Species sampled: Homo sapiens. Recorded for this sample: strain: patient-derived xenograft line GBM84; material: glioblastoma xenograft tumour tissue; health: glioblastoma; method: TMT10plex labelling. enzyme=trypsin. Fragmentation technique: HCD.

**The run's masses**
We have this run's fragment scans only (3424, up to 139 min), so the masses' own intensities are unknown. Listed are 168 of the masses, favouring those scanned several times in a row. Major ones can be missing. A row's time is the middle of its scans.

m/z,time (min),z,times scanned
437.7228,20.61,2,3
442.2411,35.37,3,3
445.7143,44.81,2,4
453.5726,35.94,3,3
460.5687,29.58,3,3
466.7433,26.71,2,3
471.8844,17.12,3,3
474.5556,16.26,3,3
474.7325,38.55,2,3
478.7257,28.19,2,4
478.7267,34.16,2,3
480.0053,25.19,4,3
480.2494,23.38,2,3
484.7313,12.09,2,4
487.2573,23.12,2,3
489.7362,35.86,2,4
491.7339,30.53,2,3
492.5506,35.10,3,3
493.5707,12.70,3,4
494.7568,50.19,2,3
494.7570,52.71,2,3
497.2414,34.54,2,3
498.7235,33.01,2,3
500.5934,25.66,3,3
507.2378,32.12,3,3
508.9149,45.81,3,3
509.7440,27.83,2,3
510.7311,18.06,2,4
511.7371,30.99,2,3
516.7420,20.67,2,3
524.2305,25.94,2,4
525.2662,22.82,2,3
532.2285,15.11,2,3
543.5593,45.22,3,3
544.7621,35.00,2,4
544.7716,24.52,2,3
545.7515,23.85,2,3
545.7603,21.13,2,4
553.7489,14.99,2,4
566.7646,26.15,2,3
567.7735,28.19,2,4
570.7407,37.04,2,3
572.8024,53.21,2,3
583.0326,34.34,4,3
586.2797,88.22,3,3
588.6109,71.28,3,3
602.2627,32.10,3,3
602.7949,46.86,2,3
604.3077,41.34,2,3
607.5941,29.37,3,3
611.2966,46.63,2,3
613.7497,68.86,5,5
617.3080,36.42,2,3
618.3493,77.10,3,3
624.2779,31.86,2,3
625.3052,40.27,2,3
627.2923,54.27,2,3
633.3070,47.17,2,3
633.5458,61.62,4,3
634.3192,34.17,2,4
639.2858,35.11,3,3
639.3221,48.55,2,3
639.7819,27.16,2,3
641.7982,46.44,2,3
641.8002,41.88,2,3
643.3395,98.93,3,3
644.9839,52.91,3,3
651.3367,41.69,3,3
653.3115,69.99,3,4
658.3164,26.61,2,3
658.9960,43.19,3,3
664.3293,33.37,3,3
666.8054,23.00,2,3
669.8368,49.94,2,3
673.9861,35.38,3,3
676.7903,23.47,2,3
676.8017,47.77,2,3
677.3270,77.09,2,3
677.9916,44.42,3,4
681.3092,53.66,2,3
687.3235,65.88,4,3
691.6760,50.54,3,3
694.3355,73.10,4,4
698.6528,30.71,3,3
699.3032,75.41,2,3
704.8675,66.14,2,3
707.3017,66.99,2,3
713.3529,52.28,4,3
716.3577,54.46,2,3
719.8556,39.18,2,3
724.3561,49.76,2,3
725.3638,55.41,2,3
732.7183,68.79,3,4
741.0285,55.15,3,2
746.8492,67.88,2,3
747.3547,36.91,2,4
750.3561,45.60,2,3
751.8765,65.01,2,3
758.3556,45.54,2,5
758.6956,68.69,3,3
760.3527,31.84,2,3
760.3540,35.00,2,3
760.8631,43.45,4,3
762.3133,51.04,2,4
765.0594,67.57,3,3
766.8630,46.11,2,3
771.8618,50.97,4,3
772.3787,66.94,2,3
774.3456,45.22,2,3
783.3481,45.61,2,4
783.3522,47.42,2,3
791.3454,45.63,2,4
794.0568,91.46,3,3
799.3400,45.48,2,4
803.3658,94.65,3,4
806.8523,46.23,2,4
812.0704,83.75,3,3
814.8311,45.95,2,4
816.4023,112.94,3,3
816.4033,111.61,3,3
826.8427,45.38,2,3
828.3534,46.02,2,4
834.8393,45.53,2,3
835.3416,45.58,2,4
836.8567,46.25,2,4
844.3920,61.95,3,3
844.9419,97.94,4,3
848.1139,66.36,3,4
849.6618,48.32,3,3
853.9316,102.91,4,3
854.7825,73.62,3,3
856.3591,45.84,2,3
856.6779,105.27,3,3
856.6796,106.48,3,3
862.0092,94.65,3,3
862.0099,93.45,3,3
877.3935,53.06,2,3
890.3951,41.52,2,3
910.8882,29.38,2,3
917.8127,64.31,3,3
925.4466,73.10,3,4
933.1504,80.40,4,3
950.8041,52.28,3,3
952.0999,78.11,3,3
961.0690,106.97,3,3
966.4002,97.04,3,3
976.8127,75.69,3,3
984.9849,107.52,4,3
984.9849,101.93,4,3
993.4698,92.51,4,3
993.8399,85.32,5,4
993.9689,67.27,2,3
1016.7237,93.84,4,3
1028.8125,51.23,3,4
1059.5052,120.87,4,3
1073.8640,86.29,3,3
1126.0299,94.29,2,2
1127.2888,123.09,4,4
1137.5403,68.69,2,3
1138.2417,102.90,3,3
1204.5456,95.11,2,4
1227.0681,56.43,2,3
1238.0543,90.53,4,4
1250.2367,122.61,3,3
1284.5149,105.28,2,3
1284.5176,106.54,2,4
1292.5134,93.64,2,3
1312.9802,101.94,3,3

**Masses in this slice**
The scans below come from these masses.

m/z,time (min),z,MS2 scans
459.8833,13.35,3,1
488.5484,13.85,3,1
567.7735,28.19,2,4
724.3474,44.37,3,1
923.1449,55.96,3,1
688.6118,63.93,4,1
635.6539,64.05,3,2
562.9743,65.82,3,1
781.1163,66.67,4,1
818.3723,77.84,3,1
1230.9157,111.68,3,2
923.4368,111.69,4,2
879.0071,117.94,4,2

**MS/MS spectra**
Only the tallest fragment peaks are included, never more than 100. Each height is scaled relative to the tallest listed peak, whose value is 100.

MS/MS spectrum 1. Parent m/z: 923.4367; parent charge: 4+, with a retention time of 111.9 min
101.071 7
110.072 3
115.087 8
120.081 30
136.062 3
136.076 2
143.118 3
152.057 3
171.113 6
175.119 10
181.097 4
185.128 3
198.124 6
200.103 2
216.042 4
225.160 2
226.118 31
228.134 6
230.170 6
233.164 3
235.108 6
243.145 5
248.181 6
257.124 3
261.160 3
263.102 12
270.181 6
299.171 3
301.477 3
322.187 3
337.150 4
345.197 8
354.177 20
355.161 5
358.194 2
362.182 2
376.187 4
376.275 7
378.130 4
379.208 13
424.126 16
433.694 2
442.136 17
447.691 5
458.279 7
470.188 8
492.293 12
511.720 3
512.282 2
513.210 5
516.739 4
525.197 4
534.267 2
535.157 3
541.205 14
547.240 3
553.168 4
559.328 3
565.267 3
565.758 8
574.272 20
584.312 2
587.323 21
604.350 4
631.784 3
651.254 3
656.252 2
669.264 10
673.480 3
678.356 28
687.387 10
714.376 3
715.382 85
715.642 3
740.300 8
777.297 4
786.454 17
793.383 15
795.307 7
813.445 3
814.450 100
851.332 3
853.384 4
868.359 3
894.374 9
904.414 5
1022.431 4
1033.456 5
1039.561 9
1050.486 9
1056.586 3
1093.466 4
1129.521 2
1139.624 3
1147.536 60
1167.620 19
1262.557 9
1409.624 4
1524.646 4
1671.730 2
Fragment ions: 101.07 immonium Q; 120.08 immonium F; 136.08 immonium Y; 143.12 LG-CO internal; 171.11 LG internal; 175.12 y1; 185.13 AL internal; 198.12 PQ-CO internal; 200.10 QA internal; 216.04 immonium Y(ph); 226.12 PQ internal; 228.13 QV internal; 230.17 cleaved tag; 233.16 LF-CO internal; 235.11 FD-CO internal; 257.12 QQ internal; 261.16 LF internal; 263.10 FD internal; 299.17 VQA internal; 322.19 y2; 337.15 PQE-H2O internal; 345.20 b1; 354.18 PQQ internal; 355.16 PQE internal; 362.18 y3-NH3; 376.19 LFD internal; 378.13 DFD internal; 379.21 y3; 424.13 PTY(+79.97)-H2O internal; 442.14 PTY(+79.97) internal; 458.28 b2; 470.19 DPQE internal; 492.29 y4; 516.74 y9-H2O^2; 525.20 FDFD internal; 541.21 PTY(+79.97)V internal; 559.33 a3; 565.27 y10-H2O^2; 565.76 y10-NH3^2; 574.27 y10^2; 587.32 b3; 631.78 y11^2; 656.25 PQEDGE internal; 669.26 PTY(+79.97)VQ internal; 678.36 y6; 687.39 a4; 715.38 b4; 740.30 PTY(+79.97)VQA internal; 786.45 a5; 793.38 y7; 795.31 PQQPTY(+79.97) internal; 814.45 b5; 904.41 y8-H2O; 1033.46 y9-NH3; 1039.56 b7; 1050.49 y9; 1129.52 y10-H2O; 1139.62 a8; 1147.54 y10; 1167.62 b8; 1262.56 y11; 1409.62 y12; 1524.65 y13; 1671.73 y14
Top candidate: (+229.16)-DIEQVPQQPTY(+79.97)VQALFDFDPQEDGELGFR (0.90); alternatively (+229.16)-DIEQVPQQPT(+79.97)YVQALFDFDPQEDGELGFR (0.10)

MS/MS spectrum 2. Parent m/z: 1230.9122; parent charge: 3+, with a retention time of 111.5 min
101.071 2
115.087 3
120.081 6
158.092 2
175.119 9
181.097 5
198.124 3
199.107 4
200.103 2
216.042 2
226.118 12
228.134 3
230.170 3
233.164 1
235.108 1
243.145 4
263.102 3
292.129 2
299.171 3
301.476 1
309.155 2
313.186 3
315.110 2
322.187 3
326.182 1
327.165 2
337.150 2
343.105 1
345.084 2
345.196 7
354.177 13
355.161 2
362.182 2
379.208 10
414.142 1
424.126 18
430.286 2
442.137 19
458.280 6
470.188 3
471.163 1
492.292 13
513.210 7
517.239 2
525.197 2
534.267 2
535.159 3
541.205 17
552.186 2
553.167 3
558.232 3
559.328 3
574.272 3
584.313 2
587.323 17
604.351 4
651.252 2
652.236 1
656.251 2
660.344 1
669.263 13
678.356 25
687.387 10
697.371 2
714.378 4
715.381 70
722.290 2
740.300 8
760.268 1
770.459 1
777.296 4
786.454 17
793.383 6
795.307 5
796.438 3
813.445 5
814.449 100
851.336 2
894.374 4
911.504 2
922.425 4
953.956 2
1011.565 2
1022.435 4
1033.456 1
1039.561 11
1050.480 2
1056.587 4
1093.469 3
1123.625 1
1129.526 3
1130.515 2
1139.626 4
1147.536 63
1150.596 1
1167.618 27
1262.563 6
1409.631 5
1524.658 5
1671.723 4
The same neutral mass as scan 1, in a different charge state and at about the same time. Shared peaks include scan 1's y7, y9, y10, y10^2, y11, y12, y13 and y14.
Fragment ions: 101.07 immonium Q; 120.08 immonium F; 158.09 y1-NH3; 175.12 y1; 181.10 PT-H2O internal; 198.12 PQ-CO internal; 199.11 PT internal; 200.10 QA internal; 216.04 immonium Y(ph); 226.12 PQ internal; 228.13 QV internal; 230.17 cleaved tag; 235.11 FD-CO internal; 263.10 FD internal; 299.17 VQA internal; 309.16 QPT-H2O internal; 313.19 QAL internal; 315.11 Y(+79.97)V-CO internal; 322.19 y2; 327.17 QPT internal; 337.15 PQE-H2O internal; 343.11 Y(+79.97)V internal; 345.08 TY(+79.97) internal; 345.20 b1; 354.18 PQQ internal; 355.16 PQE internal; 362.18 y3-NH3; 379.21 y3; 424.13 PTY(+79.97)-H2O internal; 430.29 a2; 442.14 PTY(+79.97) internal; 458.28 b2; 470.19 DPQE internal; 471.16 Y(+79.97)VQ internal; 492.29 y4; 525.20 FDFD internal; 541.21 PTY(+79.97)V internal; 559.33 a3; 574.27 y10^2; 587.32 b3; 656.25 PQEDGE internal; 660.34 y6-H2O; 669.26 PTY(+79.97)VQ internal; 678.36 y6; 687.39 a4; 697.37 b4-H2O; 715.38 b4; 740.30 PTY(+79.97)VQA internal; 786.45 a5; 793.38 y7; 795.31 PQQPTY(+79.97) internal; 796.44 b5-H2O; 814.45 b5; 911.50 b6; 922.43 y8; 1011.57 a7; 1033.46 y9-NH3; 1039.56 b7; 1050.48 y9; 1129.53 y10-H2O; 1130.52 y10-NH3; 1139.63 a8; 1147.54 y10; 1150.60 b8-NH3; 1167.62 b8; 1262.56 y11; 1409.63 y12; 1524.66 y13; 1671.72 y14
Top candidate: (+229.16)-DIEQVPQQPTY(+79.97)VQALFDFDPQEDGELGFR (0.90); alternatively (+229.16)-DIEQVPQQPT(+79.97)YVQALFDFDPQEDGELGFR (0.05)

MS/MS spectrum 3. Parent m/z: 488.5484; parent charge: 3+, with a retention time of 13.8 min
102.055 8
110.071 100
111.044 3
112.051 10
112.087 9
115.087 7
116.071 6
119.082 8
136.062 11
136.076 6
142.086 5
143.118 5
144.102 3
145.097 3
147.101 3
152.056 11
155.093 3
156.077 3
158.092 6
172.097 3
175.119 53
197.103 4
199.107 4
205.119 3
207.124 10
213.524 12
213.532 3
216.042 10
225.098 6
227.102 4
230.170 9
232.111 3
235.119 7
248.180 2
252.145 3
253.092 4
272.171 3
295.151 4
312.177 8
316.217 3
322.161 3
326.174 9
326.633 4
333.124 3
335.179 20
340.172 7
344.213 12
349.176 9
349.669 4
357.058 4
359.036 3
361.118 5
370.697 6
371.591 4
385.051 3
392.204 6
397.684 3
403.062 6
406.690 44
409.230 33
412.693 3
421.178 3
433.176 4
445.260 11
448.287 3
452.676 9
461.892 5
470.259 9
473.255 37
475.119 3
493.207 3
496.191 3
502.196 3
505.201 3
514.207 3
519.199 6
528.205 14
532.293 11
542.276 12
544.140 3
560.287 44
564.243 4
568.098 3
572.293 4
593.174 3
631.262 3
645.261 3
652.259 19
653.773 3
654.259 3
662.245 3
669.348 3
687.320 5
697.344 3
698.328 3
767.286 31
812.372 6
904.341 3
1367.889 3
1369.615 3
Fragment ions: 102.06 immonium E; 110.07 immonium H; 112.09 immonium R-NH3; 136.08 immonium Y; 158.09 y1-NH3; 175.12 y1; 197.10 SH-CO internal; 205.12 y3^2; 207.12 PH-CO internal; 216.04 immonium Y(ph); 225.10 SH internal; 230.17 cleaved tag; 235.12 PH internal; 253.09 HD internal; 295.15 y2-NH3; 312.18 y2; 316.22 a1; 326.63 y4^2; 340.17 b4-H2O^2; 344.21 b1; 349.18 b4^2; 392.20 y3-NH3; 397.68 b5-H2O^2; 406.69 b5^2; 409.23 y3; 445.26 a2; 452.68 y6^2; 473.26 b2; 496.19 y7^2; 519.20 b6-H2O^2; 528.21 b6^2; 532.29 a3; 542.28 b3-H2O; 560.29 b3; 593.17 HDY(+79.97)P internal; 645.26 b8^2; 652.26 y4; 669.35 a4; 697.34 b4; 767.29 y5; 812.37 b5; 904.34 y6
Top candidate: (+229.16)-NESHDY(+79.97)PHR (0.99)

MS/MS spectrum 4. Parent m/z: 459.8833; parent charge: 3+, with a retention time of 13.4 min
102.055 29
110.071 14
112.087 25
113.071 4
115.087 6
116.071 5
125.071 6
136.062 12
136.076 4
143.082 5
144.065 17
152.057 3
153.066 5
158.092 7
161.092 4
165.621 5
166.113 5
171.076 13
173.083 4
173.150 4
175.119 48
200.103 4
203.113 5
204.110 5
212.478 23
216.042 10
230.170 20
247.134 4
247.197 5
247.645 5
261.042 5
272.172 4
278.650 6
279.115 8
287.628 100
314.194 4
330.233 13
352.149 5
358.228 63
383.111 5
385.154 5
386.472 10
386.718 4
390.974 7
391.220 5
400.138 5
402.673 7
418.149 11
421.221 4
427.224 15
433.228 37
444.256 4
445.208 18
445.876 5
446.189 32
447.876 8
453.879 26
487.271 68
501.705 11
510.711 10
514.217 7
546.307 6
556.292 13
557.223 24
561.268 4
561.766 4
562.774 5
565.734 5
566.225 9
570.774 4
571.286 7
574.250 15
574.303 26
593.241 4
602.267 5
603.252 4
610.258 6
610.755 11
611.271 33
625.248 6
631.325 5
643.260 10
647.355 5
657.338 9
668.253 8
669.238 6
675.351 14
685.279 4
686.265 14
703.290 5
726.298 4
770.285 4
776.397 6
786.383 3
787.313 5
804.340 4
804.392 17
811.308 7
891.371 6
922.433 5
Fragment ions: 102.06 immonium E; 112.09 immonium R-NH3; 136.08 immonium Y; 158.09 y1-NH3; 166.11 y2^2; 175.12 y1; 216.04 immonium Y(ph); 230.17 cleaved tag; 279.12 y3-NH3^2; 287.63 y3^2; 314.19 y2-NH3; 330.23 a1; 352.15 y4^2; 358.23 b1; 400.14 Y(+79.97)R internal; 402.67 y5^2; 427.22 prec-H3PO4^3; 446.19 y6^2; 453.88 prec-H2O^3; 487.27 b2; 501.71 y7-H2O^2; 510.71 y7^2; 546.31 a3; 556.29 b3-H2O; 557.22 y3-NH3; 574.25 y3; 574.30 b3; 602.27 b7^2; 647.36 a4; 657.34 b4-H2O; 675.35 b4; 685.28 y4-H2O; 686.27 y4-NH3; 703.29 y4; 776.40 a5; 786.38 b5-H2O; 787.31 y5-NH3; 804.34 y5; 804.39 b5; 891.37 y6
Top candidate: (+229.16)-QESTEY(+79.97)RR (0.99)

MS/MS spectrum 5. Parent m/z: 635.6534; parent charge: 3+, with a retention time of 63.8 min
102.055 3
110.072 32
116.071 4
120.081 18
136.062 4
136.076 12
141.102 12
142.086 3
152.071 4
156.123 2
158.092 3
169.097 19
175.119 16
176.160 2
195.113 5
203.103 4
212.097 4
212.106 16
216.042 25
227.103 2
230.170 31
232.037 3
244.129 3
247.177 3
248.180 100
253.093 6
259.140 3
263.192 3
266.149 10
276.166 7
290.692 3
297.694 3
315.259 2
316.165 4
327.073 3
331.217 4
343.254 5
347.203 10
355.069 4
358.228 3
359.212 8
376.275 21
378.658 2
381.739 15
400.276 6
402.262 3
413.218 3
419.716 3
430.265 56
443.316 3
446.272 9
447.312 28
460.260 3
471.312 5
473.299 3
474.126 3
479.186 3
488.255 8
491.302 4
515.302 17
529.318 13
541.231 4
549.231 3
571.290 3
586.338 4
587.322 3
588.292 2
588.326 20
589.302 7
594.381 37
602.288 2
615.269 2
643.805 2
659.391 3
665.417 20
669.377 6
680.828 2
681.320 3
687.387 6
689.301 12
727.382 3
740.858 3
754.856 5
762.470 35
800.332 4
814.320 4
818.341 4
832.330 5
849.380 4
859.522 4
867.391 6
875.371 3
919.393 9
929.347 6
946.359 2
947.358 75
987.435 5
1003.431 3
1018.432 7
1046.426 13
Fragment ions: 102.06 immonium E; 120.08 immonium F; 136.08 immonium Y; 141.10 PA-CO internal; 169.10 PA internal; 195.11 PP internal; 216.04 immonium Y(ph); 230.17 cleaved tag; 266.15 PPA internal; 297.69 y3^2; 316.17 PAF internal; 331.22 a1; 359.21 b1; 376.28 y1; 381.74 y5^2; 413.22 PPAF internal; 430.27 y6^2; 447.31 y2; 460.26 a2; 474.13 ETY(+79.97) internal; 488.26 b2; 571.29 b3-H2O; 589.30 b3; 594.38 y3; 665.42 y4; 762.47 y5; 814.32 b4-H2O; 832.33 b4; 859.52 y6; 929.35 b5-H2O; 947.36 b5; 1018.43 a6; 1046.43 b6
Top candidate: (+229.16)-EETY(+79.97)DVPPAFAK(+229.16) (0.99)

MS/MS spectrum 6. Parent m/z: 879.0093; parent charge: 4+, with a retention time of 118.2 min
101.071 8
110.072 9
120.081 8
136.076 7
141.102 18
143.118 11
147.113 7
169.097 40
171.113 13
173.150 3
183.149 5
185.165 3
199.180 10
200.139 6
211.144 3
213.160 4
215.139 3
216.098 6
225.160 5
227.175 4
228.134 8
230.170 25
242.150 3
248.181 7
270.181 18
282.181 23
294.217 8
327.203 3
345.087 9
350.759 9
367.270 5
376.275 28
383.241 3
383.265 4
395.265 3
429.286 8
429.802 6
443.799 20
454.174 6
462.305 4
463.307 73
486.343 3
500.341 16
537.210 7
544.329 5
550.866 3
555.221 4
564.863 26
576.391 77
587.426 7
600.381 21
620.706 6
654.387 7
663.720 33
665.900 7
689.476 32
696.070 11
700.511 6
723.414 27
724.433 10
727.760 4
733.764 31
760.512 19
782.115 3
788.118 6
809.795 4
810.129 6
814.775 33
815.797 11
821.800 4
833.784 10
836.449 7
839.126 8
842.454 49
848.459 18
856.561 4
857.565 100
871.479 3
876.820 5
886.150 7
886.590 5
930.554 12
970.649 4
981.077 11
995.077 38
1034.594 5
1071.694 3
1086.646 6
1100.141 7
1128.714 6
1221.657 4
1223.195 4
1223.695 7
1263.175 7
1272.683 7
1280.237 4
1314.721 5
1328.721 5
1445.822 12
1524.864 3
Fragment ions: 136.08 immonium Y; 141.10 PA-CO internal; 169.10 PA internal; 183.15 PI-CO internal; 199.18 II-CO internal; 211.14 PI internal; 215.14 TL internal; 227.18 II internal; 230.17 cleaved tag; 282.18 LPA internal; 294.22 b1^2; 345.09 Y(+79.97)T internal; 350.76 b2^2; 376.28 y1; 395.27 LPAI internal; 429.29 y6^2; 443.80 b3^2; 454.17 PIY(+79.97) internal; 463.31 y2; 500.34 b4^2; 544.33 GK(+229.16)E internal; 555.22 PIY(+79.97)T internal; 564.86 b5^2; 576.39 y3; 587.43 b1; 600.38 b6^2; 620.71 b10^3; 663.72 b11^3; 665.90 b7^2; 689.48 y4; 696.07 b12^3; 700.51 b2; 723.41 b8^2; 733.76 b13^3; 760.51 y5; 814.78 b14^3; 848.46 b15^3; 857.57 y6; 886.15 b16^3; 886.59 b3; 930.55 b10^2; 970.65 y7; 995.08 b11^2; 1034.59 y14^2; 1071.69 y8; 1100.14 b13^2; 1128.71 b5; 1221.66 b14^2; 1263.18 b15-H2O^2; 1314.72 y9; 1328.72 b16^2; 1445.82 b8; 1524.86 y11
Top candidate: (+229.16)-K(+229.16)LWLEAMDGK(+229.16)EPIY(+79.97)TLPAIISK(+229.16) (0.99)

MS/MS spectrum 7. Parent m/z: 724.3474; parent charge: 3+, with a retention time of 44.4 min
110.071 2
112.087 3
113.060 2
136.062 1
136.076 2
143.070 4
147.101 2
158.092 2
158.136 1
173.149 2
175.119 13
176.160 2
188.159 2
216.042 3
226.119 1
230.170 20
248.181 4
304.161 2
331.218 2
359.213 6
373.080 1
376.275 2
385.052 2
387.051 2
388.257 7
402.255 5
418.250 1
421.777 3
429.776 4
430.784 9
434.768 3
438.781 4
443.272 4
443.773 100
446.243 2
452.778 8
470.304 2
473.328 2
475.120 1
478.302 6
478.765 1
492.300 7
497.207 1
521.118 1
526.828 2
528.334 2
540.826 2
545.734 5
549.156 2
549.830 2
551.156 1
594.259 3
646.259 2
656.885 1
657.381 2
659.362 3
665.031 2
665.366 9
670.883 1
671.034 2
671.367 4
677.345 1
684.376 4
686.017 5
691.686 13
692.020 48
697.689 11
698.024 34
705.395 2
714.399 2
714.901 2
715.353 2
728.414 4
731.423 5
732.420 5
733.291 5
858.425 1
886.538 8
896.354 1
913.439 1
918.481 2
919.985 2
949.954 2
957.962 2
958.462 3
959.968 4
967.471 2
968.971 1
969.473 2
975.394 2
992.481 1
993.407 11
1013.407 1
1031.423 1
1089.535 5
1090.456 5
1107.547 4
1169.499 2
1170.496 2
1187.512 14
Fragment ions: 112.09 immonium R-NH3; 136.08 immonium Y; 158.09 y1-NH3; 175.12 y1; 216.04 immonium Y(ph); 230.17 cleaved tag; 304.16 y2; 331.22 a1; 359.21 b1; 373.08 Y(+79.97)E internal; 402.26 b3^2; 418.25 a2; 443.77 b4-H3PO4^2; 446.24 b2; 492.30 b5-H3PO4^2; 497.21 y7^2; 540.83 b6-H3PO4^2; 545.73 y8^2; 594.26 y9^2; 646.26 y4; 670.88 b8-H3PO4^2; 691.69 prec-H3PO4^3; 714.40 b9-H3PO4^2; 714.90 b9-H3PO4^2 isotope; 733.29 y5; 886.54 b4-H3PO4; 896.35 y6; 975.39 y7-H2O; 993.41 y7; 1090.46 y8; 1169.50 y9-H2O; 1170.50 y9-NH3; 1187.51 y9
Top candidate: (+229.16)-ESK(+229.16)T(+79.97)PPPYSVY(+79.97)ER (0.99)

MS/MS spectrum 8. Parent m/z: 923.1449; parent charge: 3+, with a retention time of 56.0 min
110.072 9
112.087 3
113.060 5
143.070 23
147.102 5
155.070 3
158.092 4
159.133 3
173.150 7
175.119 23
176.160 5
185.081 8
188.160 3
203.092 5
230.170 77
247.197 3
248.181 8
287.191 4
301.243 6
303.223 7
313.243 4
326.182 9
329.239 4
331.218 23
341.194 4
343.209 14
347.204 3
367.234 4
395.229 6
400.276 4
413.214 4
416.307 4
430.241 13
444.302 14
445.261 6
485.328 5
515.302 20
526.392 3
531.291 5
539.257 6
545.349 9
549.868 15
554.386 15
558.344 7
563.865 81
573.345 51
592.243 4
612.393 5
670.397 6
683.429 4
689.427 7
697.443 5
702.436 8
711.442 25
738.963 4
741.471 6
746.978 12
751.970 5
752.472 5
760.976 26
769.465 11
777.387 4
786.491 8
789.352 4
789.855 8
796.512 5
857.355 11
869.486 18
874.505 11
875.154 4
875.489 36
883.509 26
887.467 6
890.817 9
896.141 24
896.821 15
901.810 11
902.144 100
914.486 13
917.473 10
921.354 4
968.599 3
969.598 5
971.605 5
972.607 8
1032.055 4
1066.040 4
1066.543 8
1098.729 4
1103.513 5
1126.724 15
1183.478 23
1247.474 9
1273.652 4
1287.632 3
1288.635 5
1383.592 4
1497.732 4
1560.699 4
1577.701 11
Fragment ions: 112.09 immonium R-NH3; 158.09 y1-NH3; 175.12 y1; 230.17 cleaved tag; 303.22 a1; 326.18 y3-NH3; 331.22 b1; 343.21 y3; 395.23 PPTV internal; 413.21 y4-NH3; 416.31 a2; 430.24 y4; 444.30 b2; 531.29 y5; 545.35 a3; 554.39 PVK(+229.16) internal; 563.87 b6^2; 573.35 b3; 612.39 b7^2; 670.40 b4; 683.43 EPVK(+229.16) internal; 702.44 b9-H2O^2; 711.44 b9^2; 741.47 a5; 751.97 b10-H2O^2; 752.47 b10-H2O^2 isotope; 760.98 b10^2; 769.47 b5; 857.36 y7-CH4SO; 901.81 prec-CH4SO^3; 917.47 prec-NH3^3; 921.35 y7; 1098.73 a6; 1126.72 b6; 1183.48 y10-CH4SO; 1247.47 y10; 1288.64 b19-NH3^2; 1383.59 y12-CH4SO; 1577.70 y14-CH4SO
Top candidate: (+229.16)-TLEPVK(+229.16)PPTVPNDY(+79.97)M(+15.99)TSPAR (0.99)

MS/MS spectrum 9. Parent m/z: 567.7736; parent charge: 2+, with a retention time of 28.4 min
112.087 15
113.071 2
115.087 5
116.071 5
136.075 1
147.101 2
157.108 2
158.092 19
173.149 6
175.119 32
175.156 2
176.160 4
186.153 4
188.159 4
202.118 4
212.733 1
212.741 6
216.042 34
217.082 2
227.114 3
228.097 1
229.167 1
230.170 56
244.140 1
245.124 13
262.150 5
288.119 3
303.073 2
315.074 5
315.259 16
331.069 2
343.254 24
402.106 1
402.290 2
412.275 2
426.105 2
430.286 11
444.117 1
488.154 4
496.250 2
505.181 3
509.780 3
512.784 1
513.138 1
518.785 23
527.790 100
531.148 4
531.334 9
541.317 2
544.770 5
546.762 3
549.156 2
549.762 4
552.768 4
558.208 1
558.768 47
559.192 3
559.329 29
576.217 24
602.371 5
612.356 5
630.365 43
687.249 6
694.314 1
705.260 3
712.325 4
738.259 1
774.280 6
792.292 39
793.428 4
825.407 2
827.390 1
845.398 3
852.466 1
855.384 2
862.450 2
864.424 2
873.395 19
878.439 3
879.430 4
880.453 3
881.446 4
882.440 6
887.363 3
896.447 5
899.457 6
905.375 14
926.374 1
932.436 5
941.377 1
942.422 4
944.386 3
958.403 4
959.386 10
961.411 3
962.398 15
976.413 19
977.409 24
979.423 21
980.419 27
Fragment ions: 112.09 immonium R-NH3; 136.08 immonium Y; 157.11 y1-H2O; 158.09 y1-NH3; 175.12 y1; 216.04 immonium Y(ph); 217.08 SE internal; 230.17 cleaved tag; 244.14 y2-H2O; 245.12 y2-NH3; 262.15 y2; 288.12 SEA internal; 303.07 Y(+79.97)S-CO internal; 315.07 AY(+79.97) internal; 315.26 a1; 331.07 Y(+79.97)S internal; 343.25 b1; 402.11 AY(+79.97)S internal; 402.29 a2; 412.28 b2-H2O; 426.11 EAY(+79.97)-H2O internal; 430.29 b2; 444.12 EAY(+79.97) internal; 488.15 y3-NH3; 505.18 y3; 518.79 prec-H3PO4^2; 531.15 SEAY(+79.97) internal; 531.33 a3; 541.32 b3-H2O; 558.21 y4-H2O; 558.77 prec-H2O^2; 559.19 y4-NH3; 559.33 b3; 576.22 y4; 602.37 a4; 612.36 b4-H2O; 630.37 b4; 687.25 y5-H2O; 705.26 y5; 774.28 y6-H2O; 792.29 y6; 845.40 a5; 855.38 b5-H2O; 873.40 b5; 942.42 b6-H2O
Top candidate: (+229.16)-LSEAY(+79.97)SR (0.99)

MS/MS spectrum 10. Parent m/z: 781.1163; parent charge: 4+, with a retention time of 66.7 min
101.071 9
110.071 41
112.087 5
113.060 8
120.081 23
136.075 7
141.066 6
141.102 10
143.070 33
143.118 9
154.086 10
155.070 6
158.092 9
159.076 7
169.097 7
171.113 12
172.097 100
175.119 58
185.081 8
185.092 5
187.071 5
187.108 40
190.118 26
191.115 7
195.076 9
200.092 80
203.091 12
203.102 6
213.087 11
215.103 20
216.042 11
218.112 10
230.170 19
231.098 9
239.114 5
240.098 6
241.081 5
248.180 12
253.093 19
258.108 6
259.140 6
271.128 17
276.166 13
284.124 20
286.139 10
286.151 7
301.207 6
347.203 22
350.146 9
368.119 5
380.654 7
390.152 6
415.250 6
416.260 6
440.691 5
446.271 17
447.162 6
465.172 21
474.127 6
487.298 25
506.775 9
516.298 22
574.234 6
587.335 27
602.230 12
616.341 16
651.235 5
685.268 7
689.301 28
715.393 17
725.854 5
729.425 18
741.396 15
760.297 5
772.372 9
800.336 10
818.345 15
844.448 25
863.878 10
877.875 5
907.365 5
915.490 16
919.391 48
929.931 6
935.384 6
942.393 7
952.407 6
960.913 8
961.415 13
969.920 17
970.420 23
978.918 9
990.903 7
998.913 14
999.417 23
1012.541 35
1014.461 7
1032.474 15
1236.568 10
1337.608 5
Fragment ions: 101.07 immonium Q; 110.07 immonium H; 112.09 immonium R-NH3; 136.08 immonium Y; 158.09 y1-NH3; 175.12 y1; 216.04 immonium Y(ph); 230.17 cleaved tag; 284.12 PAD internal; 286.15 y2-NH3; 301.21 b1; 415.25 b2; 416.26 y3; 487.30 y4; 506.78 y9^2; 516.30 b3; 587.34 b4; 616.34 y5; 715.39 b5; 729.43 y6; 915.49 y8; 998.91 b15^2; 999.42 b15^2 isotope; 1012.54 y9
Top candidate: (+229.16)-ANTAQEQQY(+79.97)GSHEENLPADLEALQR (0.90); alternatively (+229.16)-ANTAQEQQYGS(+79.97)HEENLPADLEALQR (0.10)

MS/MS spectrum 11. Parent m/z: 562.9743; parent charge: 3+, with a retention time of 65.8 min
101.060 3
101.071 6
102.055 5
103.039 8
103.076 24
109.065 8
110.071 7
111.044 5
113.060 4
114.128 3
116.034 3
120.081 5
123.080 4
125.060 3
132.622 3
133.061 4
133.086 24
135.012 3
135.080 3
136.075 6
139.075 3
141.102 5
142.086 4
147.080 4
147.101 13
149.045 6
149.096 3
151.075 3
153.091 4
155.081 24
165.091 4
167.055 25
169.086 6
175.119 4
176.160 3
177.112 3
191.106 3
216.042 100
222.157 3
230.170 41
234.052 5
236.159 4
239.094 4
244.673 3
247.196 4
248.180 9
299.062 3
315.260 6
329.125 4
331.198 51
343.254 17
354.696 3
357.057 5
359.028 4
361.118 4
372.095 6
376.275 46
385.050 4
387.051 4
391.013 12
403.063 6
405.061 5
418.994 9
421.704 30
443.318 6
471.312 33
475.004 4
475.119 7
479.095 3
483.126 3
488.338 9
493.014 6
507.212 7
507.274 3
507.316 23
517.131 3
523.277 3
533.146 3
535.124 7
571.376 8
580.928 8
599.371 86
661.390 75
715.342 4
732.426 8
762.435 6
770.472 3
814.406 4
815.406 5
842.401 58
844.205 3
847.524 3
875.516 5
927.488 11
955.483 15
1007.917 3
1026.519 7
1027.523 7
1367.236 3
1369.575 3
Fragment ions: 101.07 immonium Q; 136.08 immonium Y; 155.08 PG internal; 216.04 immonium Y(ph); 230.17 cleaved tag; 315.26 a1; 331.20 y4^2; 343.25 b1; 372.10 QY(+79.97) internal; 376.28 y1; 443.32 a2; 471.31 b2; 507.32 y2; 571.38 a3; 599.37 b3; 661.39 y4; 732.43 y5; 814.41 a4; 842.40 b4; 927.49 a5; 955.48 b5; 1026.52 b6; 1027.52 b6 isotope
Top candidate: (+229.16)-LQQY(+79.97)IAPGMK(+229.16) (0.99)

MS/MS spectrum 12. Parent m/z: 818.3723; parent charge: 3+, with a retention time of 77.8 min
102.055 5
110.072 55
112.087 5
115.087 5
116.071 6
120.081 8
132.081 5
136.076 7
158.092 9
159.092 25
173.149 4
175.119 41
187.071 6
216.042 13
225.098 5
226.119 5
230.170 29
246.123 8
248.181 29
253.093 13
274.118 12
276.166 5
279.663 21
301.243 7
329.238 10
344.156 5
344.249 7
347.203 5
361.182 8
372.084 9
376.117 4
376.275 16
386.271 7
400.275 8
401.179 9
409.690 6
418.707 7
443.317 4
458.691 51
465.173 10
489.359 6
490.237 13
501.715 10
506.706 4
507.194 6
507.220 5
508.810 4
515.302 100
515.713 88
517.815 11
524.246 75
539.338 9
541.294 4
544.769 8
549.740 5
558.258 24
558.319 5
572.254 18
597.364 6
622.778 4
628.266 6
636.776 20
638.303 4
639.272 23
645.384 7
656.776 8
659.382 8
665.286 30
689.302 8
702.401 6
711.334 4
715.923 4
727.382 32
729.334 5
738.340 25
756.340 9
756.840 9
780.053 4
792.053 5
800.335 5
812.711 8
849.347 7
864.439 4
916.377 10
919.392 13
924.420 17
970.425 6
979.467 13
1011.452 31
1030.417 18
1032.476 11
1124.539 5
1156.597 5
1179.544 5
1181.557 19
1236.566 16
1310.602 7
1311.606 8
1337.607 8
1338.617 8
Fragment ions: 102.06 immonium E; 112.09 immonium R-NH3; 136.08 immonium Y; 158.09 y1-NH3; 159.09 immonium W; 175.12 y1; 187.07 EG internal; 216.04 immonium Y(ph); 230.17 cleaved tag; 246.12 SW-CO internal; 274.12 SW internal; 279.66 b3^2; 344.16 y3-NH3; 361.18 y3; 386.27 b1; 401.18 b4^2; 458.69 b5^2; 506.71 b6-H2O^2; 507.19 b6-NH3^2; 507.22 y4-NH3; 515.71 b6^2; 524.25 y4; 541.29 b3-NH3; 558.32 b3; 572.25 b7^2; 628.27 b8-NH3^2; 636.78 b8^2; 639.27 y5; 656.78 b9-NH3^2; 665.29 b9^2; 738.34 y6; 756.34 b11-H2O^2; 756.84 b11-H2O^2 isotope; 916.38 b5; 924.42 y7; 1011.45 y8; 1030.42 b6; 1124.54 y9; 1181.56 y10; 1310.60 y11; 1311.61 y11 isotope
Top candidate: (+229.16)-RGDY(+79.97)DNLEGLSWVDYGER (0.99)

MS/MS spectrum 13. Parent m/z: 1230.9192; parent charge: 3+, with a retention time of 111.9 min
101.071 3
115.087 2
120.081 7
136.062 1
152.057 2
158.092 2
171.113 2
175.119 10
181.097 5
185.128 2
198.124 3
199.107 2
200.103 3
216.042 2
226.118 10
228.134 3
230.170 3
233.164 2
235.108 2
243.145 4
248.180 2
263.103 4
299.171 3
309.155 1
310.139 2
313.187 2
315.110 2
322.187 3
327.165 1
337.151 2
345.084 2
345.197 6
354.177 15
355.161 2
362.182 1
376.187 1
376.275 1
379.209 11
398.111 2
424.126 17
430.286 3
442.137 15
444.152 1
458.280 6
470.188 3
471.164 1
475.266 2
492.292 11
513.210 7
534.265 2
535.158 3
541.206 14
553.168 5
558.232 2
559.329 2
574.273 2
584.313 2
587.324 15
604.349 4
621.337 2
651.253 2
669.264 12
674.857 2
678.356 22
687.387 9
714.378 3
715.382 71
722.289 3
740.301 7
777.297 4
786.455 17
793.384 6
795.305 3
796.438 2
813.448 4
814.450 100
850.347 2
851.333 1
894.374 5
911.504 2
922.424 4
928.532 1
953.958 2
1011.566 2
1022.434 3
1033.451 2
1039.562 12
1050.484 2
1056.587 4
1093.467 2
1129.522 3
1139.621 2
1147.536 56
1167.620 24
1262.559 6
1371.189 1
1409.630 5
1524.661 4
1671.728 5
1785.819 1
The same neutral mass as scan 1, in a different charge state and at about the same time. The peaks in common include that scan's y7, y9, y10, y10^2, y11, y12, y13 and y14.
Fragment ions: 101.07 immonium Q; 120.08 immonium F; 158.09 y1-NH3; 171.11 LG internal; 175.12 y1; 181.10 PT-H2O internal; 185.13 AL internal; 198.12 PQ-CO internal; 199.11 PT internal; 200.10 QA internal; 216.04 immonium Y(ph); 226.12 PQ internal; 228.13 QV internal; 230.17 cleaved tag; 235.11 FD-CO internal; 263.10 FD internal; 299.17 VQA internal; 309.16 QPT-H2O internal; 313.19 QAL internal; 322.19 y2; 327.17 QPT internal; 337.15 PQE-H2O internal; 345.08 TY(+79.97) internal; 345.20 b1; 354.18 PQQ internal; 355.16 PQE internal; 362.18 y3-NH3; 376.19 LFD internal; 379.21 y3; 424.13 PTY(+79.97)-H2O internal; 430.29 a2; 442.14 PTY(+79.97) internal; 444.15 TY(+79.97)V internal; 458.28 b2; 470.19 DPQE internal; 471.16 Y(+79.97)VQ internal; 475.27 y4-NH3; 492.29 y4; 541.21 PTY(+79.97)V internal; 559.33 a3; 574.27 y10^2; 587.32 b3; 621.34 y5; 669.26 PTY(+79.97)VQ internal; 678.36 y6; 687.39 a4; 715.38 b4; 740.30 PTY(+79.97)VQA internal; 786.46 a5; 793.38 y7; 795.31 PQQPTY(+79.97) internal; 796.44 b5-H2O; 814.45 b5; 911.50 b6; 922.42 y8; 1011.57 a7; 1033.45 y9-NH3; 1039.56 b7; 1050.48 y9; 1129.52 y10-H2O; 1139.62 a8; 1147.54 y10; 1167.62 b8; 1262.56 y11; 1409.63 y12; 1524.66 y13; 1671.73 y14
Top candidate: (+229.16)-DIEQVPQQPTY(+79.97)VQALFDFDPQEDGELGFR (0.95); alternatively (+229.16)-DIEQVPQQPT(+79.97)YVQALFDFDPQEDGELGFR (0.05)

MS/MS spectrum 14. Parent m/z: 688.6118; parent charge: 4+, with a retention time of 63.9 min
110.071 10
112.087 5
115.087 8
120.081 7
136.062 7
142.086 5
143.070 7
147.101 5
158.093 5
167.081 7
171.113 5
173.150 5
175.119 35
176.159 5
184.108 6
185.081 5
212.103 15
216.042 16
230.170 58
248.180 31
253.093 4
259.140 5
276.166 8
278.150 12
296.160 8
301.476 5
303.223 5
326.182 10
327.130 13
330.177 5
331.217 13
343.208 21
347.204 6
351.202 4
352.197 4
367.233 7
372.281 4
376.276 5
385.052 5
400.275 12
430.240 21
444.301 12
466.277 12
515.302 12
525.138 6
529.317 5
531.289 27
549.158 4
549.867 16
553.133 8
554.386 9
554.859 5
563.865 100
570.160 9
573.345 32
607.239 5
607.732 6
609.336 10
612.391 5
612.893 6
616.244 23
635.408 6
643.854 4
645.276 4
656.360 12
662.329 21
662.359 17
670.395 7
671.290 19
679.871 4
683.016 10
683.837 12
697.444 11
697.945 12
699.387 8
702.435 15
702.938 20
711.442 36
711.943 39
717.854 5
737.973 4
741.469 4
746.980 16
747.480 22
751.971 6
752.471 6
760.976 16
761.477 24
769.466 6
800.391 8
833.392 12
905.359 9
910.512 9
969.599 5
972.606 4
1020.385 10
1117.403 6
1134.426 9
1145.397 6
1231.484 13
Relative to scan 8, this peptide measures about 15.99 Da lighter. The peaks in common include that scan's b6^2, b7^2, b9^2, b10^2, y1, y3, y4 and y5. Moved by the same mass: scan 8's y7 to 905.36, y10 to 1231.48.
Fragment ions: 112.09 immonium R-NH3; 158.09 y1-NH3; 175.12 y1; 184.11 PN-CO internal; 212.10 PN internal; 216.04 immonium Y(ph); 230.17 cleaved tag; 278.15 PPT-H2O internal; 296.16 PPT internal; 303.22 a1; 326.18 y3-NH3; 327.13 PND internal; 331.22 b1; 343.21 y3; 430.24 y4; 444.30 b2; 531.29 y5; 554.39 PVK(+229.16) internal; 554.86 b6-H2O^2; 563.87 b6^2; 570.16 PNDY(+79.97) internal; 573.35 b3; 607.24 y10-H2O^2; 607.73 y10-NH3^2; 612.39 b7^2; 612.89 b7^2 isotope; 616.24 y10^2; 662.33 y6; 670.40 b4; 702.44 b9-H2O^2; 702.94 b9-H2O^2 isotope; 711.44 b9^2; 711.94 b9^2 isotope; 741.47 a5; 751.97 b10-H2O^2; 752.47 b10-H2O^2 isotope; 760.98 b10^2; 761.48 b10^2 isotope; 769.47 b5; 905.36 y7; 1020.39 y8; 1117.40 y9-NH3; 1134.43 y9; 1231.48 y10
Top candidate: (+229.16)-TLEPVK(+229.16)PPTVPNDY(+79.97)MTSPAR (0.99)

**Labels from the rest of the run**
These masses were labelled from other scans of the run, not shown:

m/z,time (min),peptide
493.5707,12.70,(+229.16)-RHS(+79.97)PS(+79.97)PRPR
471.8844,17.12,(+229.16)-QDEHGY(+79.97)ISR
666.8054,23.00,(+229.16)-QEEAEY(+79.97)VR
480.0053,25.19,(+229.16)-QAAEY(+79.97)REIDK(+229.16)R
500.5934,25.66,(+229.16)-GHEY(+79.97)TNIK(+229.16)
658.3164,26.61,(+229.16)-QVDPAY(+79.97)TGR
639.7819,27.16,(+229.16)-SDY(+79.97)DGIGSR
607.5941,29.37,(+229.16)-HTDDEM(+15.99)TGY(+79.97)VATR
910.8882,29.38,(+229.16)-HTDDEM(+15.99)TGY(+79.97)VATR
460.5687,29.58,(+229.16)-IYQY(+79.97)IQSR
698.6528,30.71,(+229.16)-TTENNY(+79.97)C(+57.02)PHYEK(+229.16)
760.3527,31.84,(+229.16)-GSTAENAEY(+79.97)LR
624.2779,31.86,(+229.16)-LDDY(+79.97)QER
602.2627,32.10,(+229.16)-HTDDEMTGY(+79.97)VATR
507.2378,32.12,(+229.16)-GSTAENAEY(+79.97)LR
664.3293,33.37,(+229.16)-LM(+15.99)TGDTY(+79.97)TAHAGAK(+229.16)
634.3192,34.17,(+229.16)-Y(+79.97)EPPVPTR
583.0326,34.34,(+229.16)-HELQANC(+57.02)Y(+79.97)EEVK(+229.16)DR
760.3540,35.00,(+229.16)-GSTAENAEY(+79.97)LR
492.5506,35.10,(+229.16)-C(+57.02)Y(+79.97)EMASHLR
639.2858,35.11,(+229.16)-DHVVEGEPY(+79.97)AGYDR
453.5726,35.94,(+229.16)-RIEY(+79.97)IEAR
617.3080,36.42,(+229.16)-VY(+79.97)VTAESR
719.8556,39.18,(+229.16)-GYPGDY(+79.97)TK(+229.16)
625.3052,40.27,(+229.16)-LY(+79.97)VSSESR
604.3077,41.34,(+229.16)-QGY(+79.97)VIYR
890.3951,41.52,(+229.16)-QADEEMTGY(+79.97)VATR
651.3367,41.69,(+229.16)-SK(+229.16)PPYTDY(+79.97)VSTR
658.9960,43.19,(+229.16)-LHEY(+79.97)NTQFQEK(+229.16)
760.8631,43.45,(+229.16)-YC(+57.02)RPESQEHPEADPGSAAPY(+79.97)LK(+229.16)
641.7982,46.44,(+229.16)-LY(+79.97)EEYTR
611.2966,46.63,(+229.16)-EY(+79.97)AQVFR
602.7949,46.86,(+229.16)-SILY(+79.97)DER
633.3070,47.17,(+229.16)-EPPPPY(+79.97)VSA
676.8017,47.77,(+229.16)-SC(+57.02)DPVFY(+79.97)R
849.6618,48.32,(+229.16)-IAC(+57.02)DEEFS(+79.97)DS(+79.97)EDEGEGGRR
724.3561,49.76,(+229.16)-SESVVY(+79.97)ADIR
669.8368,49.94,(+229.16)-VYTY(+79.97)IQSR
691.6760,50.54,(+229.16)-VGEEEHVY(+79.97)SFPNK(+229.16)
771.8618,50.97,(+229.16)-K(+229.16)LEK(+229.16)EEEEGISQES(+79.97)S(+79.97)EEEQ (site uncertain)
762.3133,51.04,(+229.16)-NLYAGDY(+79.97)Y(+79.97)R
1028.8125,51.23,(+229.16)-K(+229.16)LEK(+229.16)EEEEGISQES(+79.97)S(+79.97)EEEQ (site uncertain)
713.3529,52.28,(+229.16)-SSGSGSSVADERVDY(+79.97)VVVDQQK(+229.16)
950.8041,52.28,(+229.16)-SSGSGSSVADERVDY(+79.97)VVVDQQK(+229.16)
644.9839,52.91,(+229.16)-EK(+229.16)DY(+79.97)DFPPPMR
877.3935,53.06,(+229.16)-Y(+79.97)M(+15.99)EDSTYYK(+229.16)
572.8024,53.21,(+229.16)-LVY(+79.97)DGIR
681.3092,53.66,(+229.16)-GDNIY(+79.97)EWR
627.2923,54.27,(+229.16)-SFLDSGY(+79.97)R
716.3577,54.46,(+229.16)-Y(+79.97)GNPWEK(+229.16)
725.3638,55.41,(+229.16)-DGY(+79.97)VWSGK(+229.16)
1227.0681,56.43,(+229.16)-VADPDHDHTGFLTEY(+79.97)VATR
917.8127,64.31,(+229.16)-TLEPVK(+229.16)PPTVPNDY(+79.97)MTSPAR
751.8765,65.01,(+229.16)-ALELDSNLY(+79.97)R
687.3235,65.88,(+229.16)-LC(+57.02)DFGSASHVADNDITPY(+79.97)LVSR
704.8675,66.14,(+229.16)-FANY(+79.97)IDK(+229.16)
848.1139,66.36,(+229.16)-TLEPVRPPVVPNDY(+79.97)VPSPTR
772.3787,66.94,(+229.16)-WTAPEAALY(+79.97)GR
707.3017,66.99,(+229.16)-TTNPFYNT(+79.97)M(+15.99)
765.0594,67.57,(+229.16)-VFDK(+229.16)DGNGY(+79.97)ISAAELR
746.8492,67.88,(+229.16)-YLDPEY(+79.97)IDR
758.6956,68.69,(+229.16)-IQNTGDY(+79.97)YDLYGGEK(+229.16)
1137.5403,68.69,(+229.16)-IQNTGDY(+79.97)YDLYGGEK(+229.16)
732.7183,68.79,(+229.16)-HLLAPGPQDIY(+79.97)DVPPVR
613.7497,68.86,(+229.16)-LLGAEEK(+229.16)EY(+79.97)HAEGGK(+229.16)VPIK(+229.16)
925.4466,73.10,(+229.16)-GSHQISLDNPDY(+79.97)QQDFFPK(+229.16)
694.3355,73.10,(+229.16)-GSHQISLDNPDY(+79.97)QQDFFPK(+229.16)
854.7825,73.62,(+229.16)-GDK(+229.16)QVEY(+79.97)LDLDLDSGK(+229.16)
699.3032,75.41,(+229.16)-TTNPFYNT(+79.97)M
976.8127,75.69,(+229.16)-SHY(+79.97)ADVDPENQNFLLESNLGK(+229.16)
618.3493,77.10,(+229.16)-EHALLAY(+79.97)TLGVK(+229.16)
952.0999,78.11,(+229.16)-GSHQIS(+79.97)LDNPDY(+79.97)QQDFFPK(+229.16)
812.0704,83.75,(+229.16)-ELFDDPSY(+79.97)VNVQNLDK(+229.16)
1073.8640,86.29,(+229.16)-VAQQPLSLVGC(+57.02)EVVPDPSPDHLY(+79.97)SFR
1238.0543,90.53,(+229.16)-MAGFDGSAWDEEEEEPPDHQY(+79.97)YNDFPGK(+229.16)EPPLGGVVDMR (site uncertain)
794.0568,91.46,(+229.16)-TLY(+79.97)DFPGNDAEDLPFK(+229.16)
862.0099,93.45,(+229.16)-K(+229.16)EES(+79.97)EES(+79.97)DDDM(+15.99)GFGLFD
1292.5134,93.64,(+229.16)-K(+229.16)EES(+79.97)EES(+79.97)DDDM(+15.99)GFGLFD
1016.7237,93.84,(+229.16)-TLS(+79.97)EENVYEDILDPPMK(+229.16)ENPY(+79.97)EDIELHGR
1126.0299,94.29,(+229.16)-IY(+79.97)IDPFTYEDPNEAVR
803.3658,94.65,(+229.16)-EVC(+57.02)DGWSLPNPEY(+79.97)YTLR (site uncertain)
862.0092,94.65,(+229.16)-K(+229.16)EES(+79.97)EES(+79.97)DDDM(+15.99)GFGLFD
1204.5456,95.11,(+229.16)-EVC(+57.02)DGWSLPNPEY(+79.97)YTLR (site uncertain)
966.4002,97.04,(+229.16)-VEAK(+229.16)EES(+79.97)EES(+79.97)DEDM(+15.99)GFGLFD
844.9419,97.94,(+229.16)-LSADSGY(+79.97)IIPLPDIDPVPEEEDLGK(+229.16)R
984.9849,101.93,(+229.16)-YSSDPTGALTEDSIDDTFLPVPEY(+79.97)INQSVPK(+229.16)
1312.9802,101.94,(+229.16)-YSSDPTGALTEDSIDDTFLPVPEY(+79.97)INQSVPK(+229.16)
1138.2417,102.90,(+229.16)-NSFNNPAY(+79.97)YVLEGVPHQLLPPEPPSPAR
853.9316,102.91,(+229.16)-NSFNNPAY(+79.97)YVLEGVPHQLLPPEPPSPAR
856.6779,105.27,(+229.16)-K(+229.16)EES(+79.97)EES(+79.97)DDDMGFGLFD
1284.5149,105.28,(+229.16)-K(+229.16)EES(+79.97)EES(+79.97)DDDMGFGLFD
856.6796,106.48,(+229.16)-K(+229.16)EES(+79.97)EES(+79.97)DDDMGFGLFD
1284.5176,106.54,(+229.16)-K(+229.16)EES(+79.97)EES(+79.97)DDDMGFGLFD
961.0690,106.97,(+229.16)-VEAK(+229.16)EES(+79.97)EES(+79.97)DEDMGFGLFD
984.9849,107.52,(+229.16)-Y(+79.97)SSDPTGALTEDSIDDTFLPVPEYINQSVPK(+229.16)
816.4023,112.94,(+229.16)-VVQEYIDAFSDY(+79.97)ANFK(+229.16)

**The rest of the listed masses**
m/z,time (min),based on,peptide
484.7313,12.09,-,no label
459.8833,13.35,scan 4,(+229.16)-QESTEY(+79.97)RR
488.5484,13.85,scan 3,(+229.16)-NESHDY(+79.97)PHR
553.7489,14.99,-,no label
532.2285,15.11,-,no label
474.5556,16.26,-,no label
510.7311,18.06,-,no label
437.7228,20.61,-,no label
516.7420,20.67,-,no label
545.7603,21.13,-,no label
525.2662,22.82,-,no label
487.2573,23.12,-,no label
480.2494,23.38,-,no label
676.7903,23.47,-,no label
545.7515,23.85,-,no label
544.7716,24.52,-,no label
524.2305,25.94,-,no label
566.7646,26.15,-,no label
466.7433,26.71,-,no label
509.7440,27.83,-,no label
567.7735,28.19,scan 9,(+229.16)-LSEAY(+79.97)SR
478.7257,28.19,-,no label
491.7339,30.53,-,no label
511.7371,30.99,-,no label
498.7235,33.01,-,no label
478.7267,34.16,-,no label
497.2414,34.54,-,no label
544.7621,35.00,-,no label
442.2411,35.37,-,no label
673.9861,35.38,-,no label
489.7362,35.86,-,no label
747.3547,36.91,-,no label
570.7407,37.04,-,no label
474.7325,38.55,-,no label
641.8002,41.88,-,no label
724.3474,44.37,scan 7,(+229.16)-ESK(+229.16)T(+79.97)PPPYSVY(+79.97)ER
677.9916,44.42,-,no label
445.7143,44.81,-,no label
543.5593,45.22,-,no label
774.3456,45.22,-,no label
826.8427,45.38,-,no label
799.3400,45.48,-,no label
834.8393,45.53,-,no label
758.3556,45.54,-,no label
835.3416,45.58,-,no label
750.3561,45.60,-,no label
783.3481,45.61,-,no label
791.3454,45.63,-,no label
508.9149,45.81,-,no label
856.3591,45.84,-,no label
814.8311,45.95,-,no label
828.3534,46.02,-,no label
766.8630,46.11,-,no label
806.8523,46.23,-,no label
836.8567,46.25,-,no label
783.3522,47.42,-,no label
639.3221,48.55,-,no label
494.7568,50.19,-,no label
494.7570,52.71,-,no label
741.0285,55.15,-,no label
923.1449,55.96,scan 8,(+229.16)-TLEPVK(+229.16)PPTVPNDY(+79.97)M(+15.99)TSPAR
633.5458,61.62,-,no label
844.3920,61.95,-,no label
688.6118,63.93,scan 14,(+229.16)-TLEPVK(+229.16)PPTVPNDY(+79.97)MTSPAR
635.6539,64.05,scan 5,(+229.16)-EETY(+79.97)DVPPAFAK(+229.16)
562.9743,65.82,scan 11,(+229.16)-LQQY(+79.97)IAPGMK(+229.16)
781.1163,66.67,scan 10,(+229.16)-ANTAQEQQY(+79.97)GSHEENLPADLEALQR (site uncertain)
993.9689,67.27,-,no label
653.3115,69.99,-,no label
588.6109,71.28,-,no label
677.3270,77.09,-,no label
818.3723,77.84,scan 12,(+229.16)-RGDY(+79.97)DNLEGLSWVDYGER
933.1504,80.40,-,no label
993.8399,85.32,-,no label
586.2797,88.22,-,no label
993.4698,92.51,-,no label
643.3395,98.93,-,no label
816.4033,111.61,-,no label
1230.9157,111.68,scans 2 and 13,(+229.16)-DIEQVPQQPTY(+79.97)VQALFDFDPQEDGELGFR (site uncertain)
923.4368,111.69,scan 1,(+229.16)-DIEQVPQQPTY(+79.97)VQALFDFDPQEDGELGFR (site uncertain)
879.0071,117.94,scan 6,(+229.16)-K(+229.16)LWLEAMDGK(+229.16)EPIY(+79.97)TLPAIISK(+229.16)
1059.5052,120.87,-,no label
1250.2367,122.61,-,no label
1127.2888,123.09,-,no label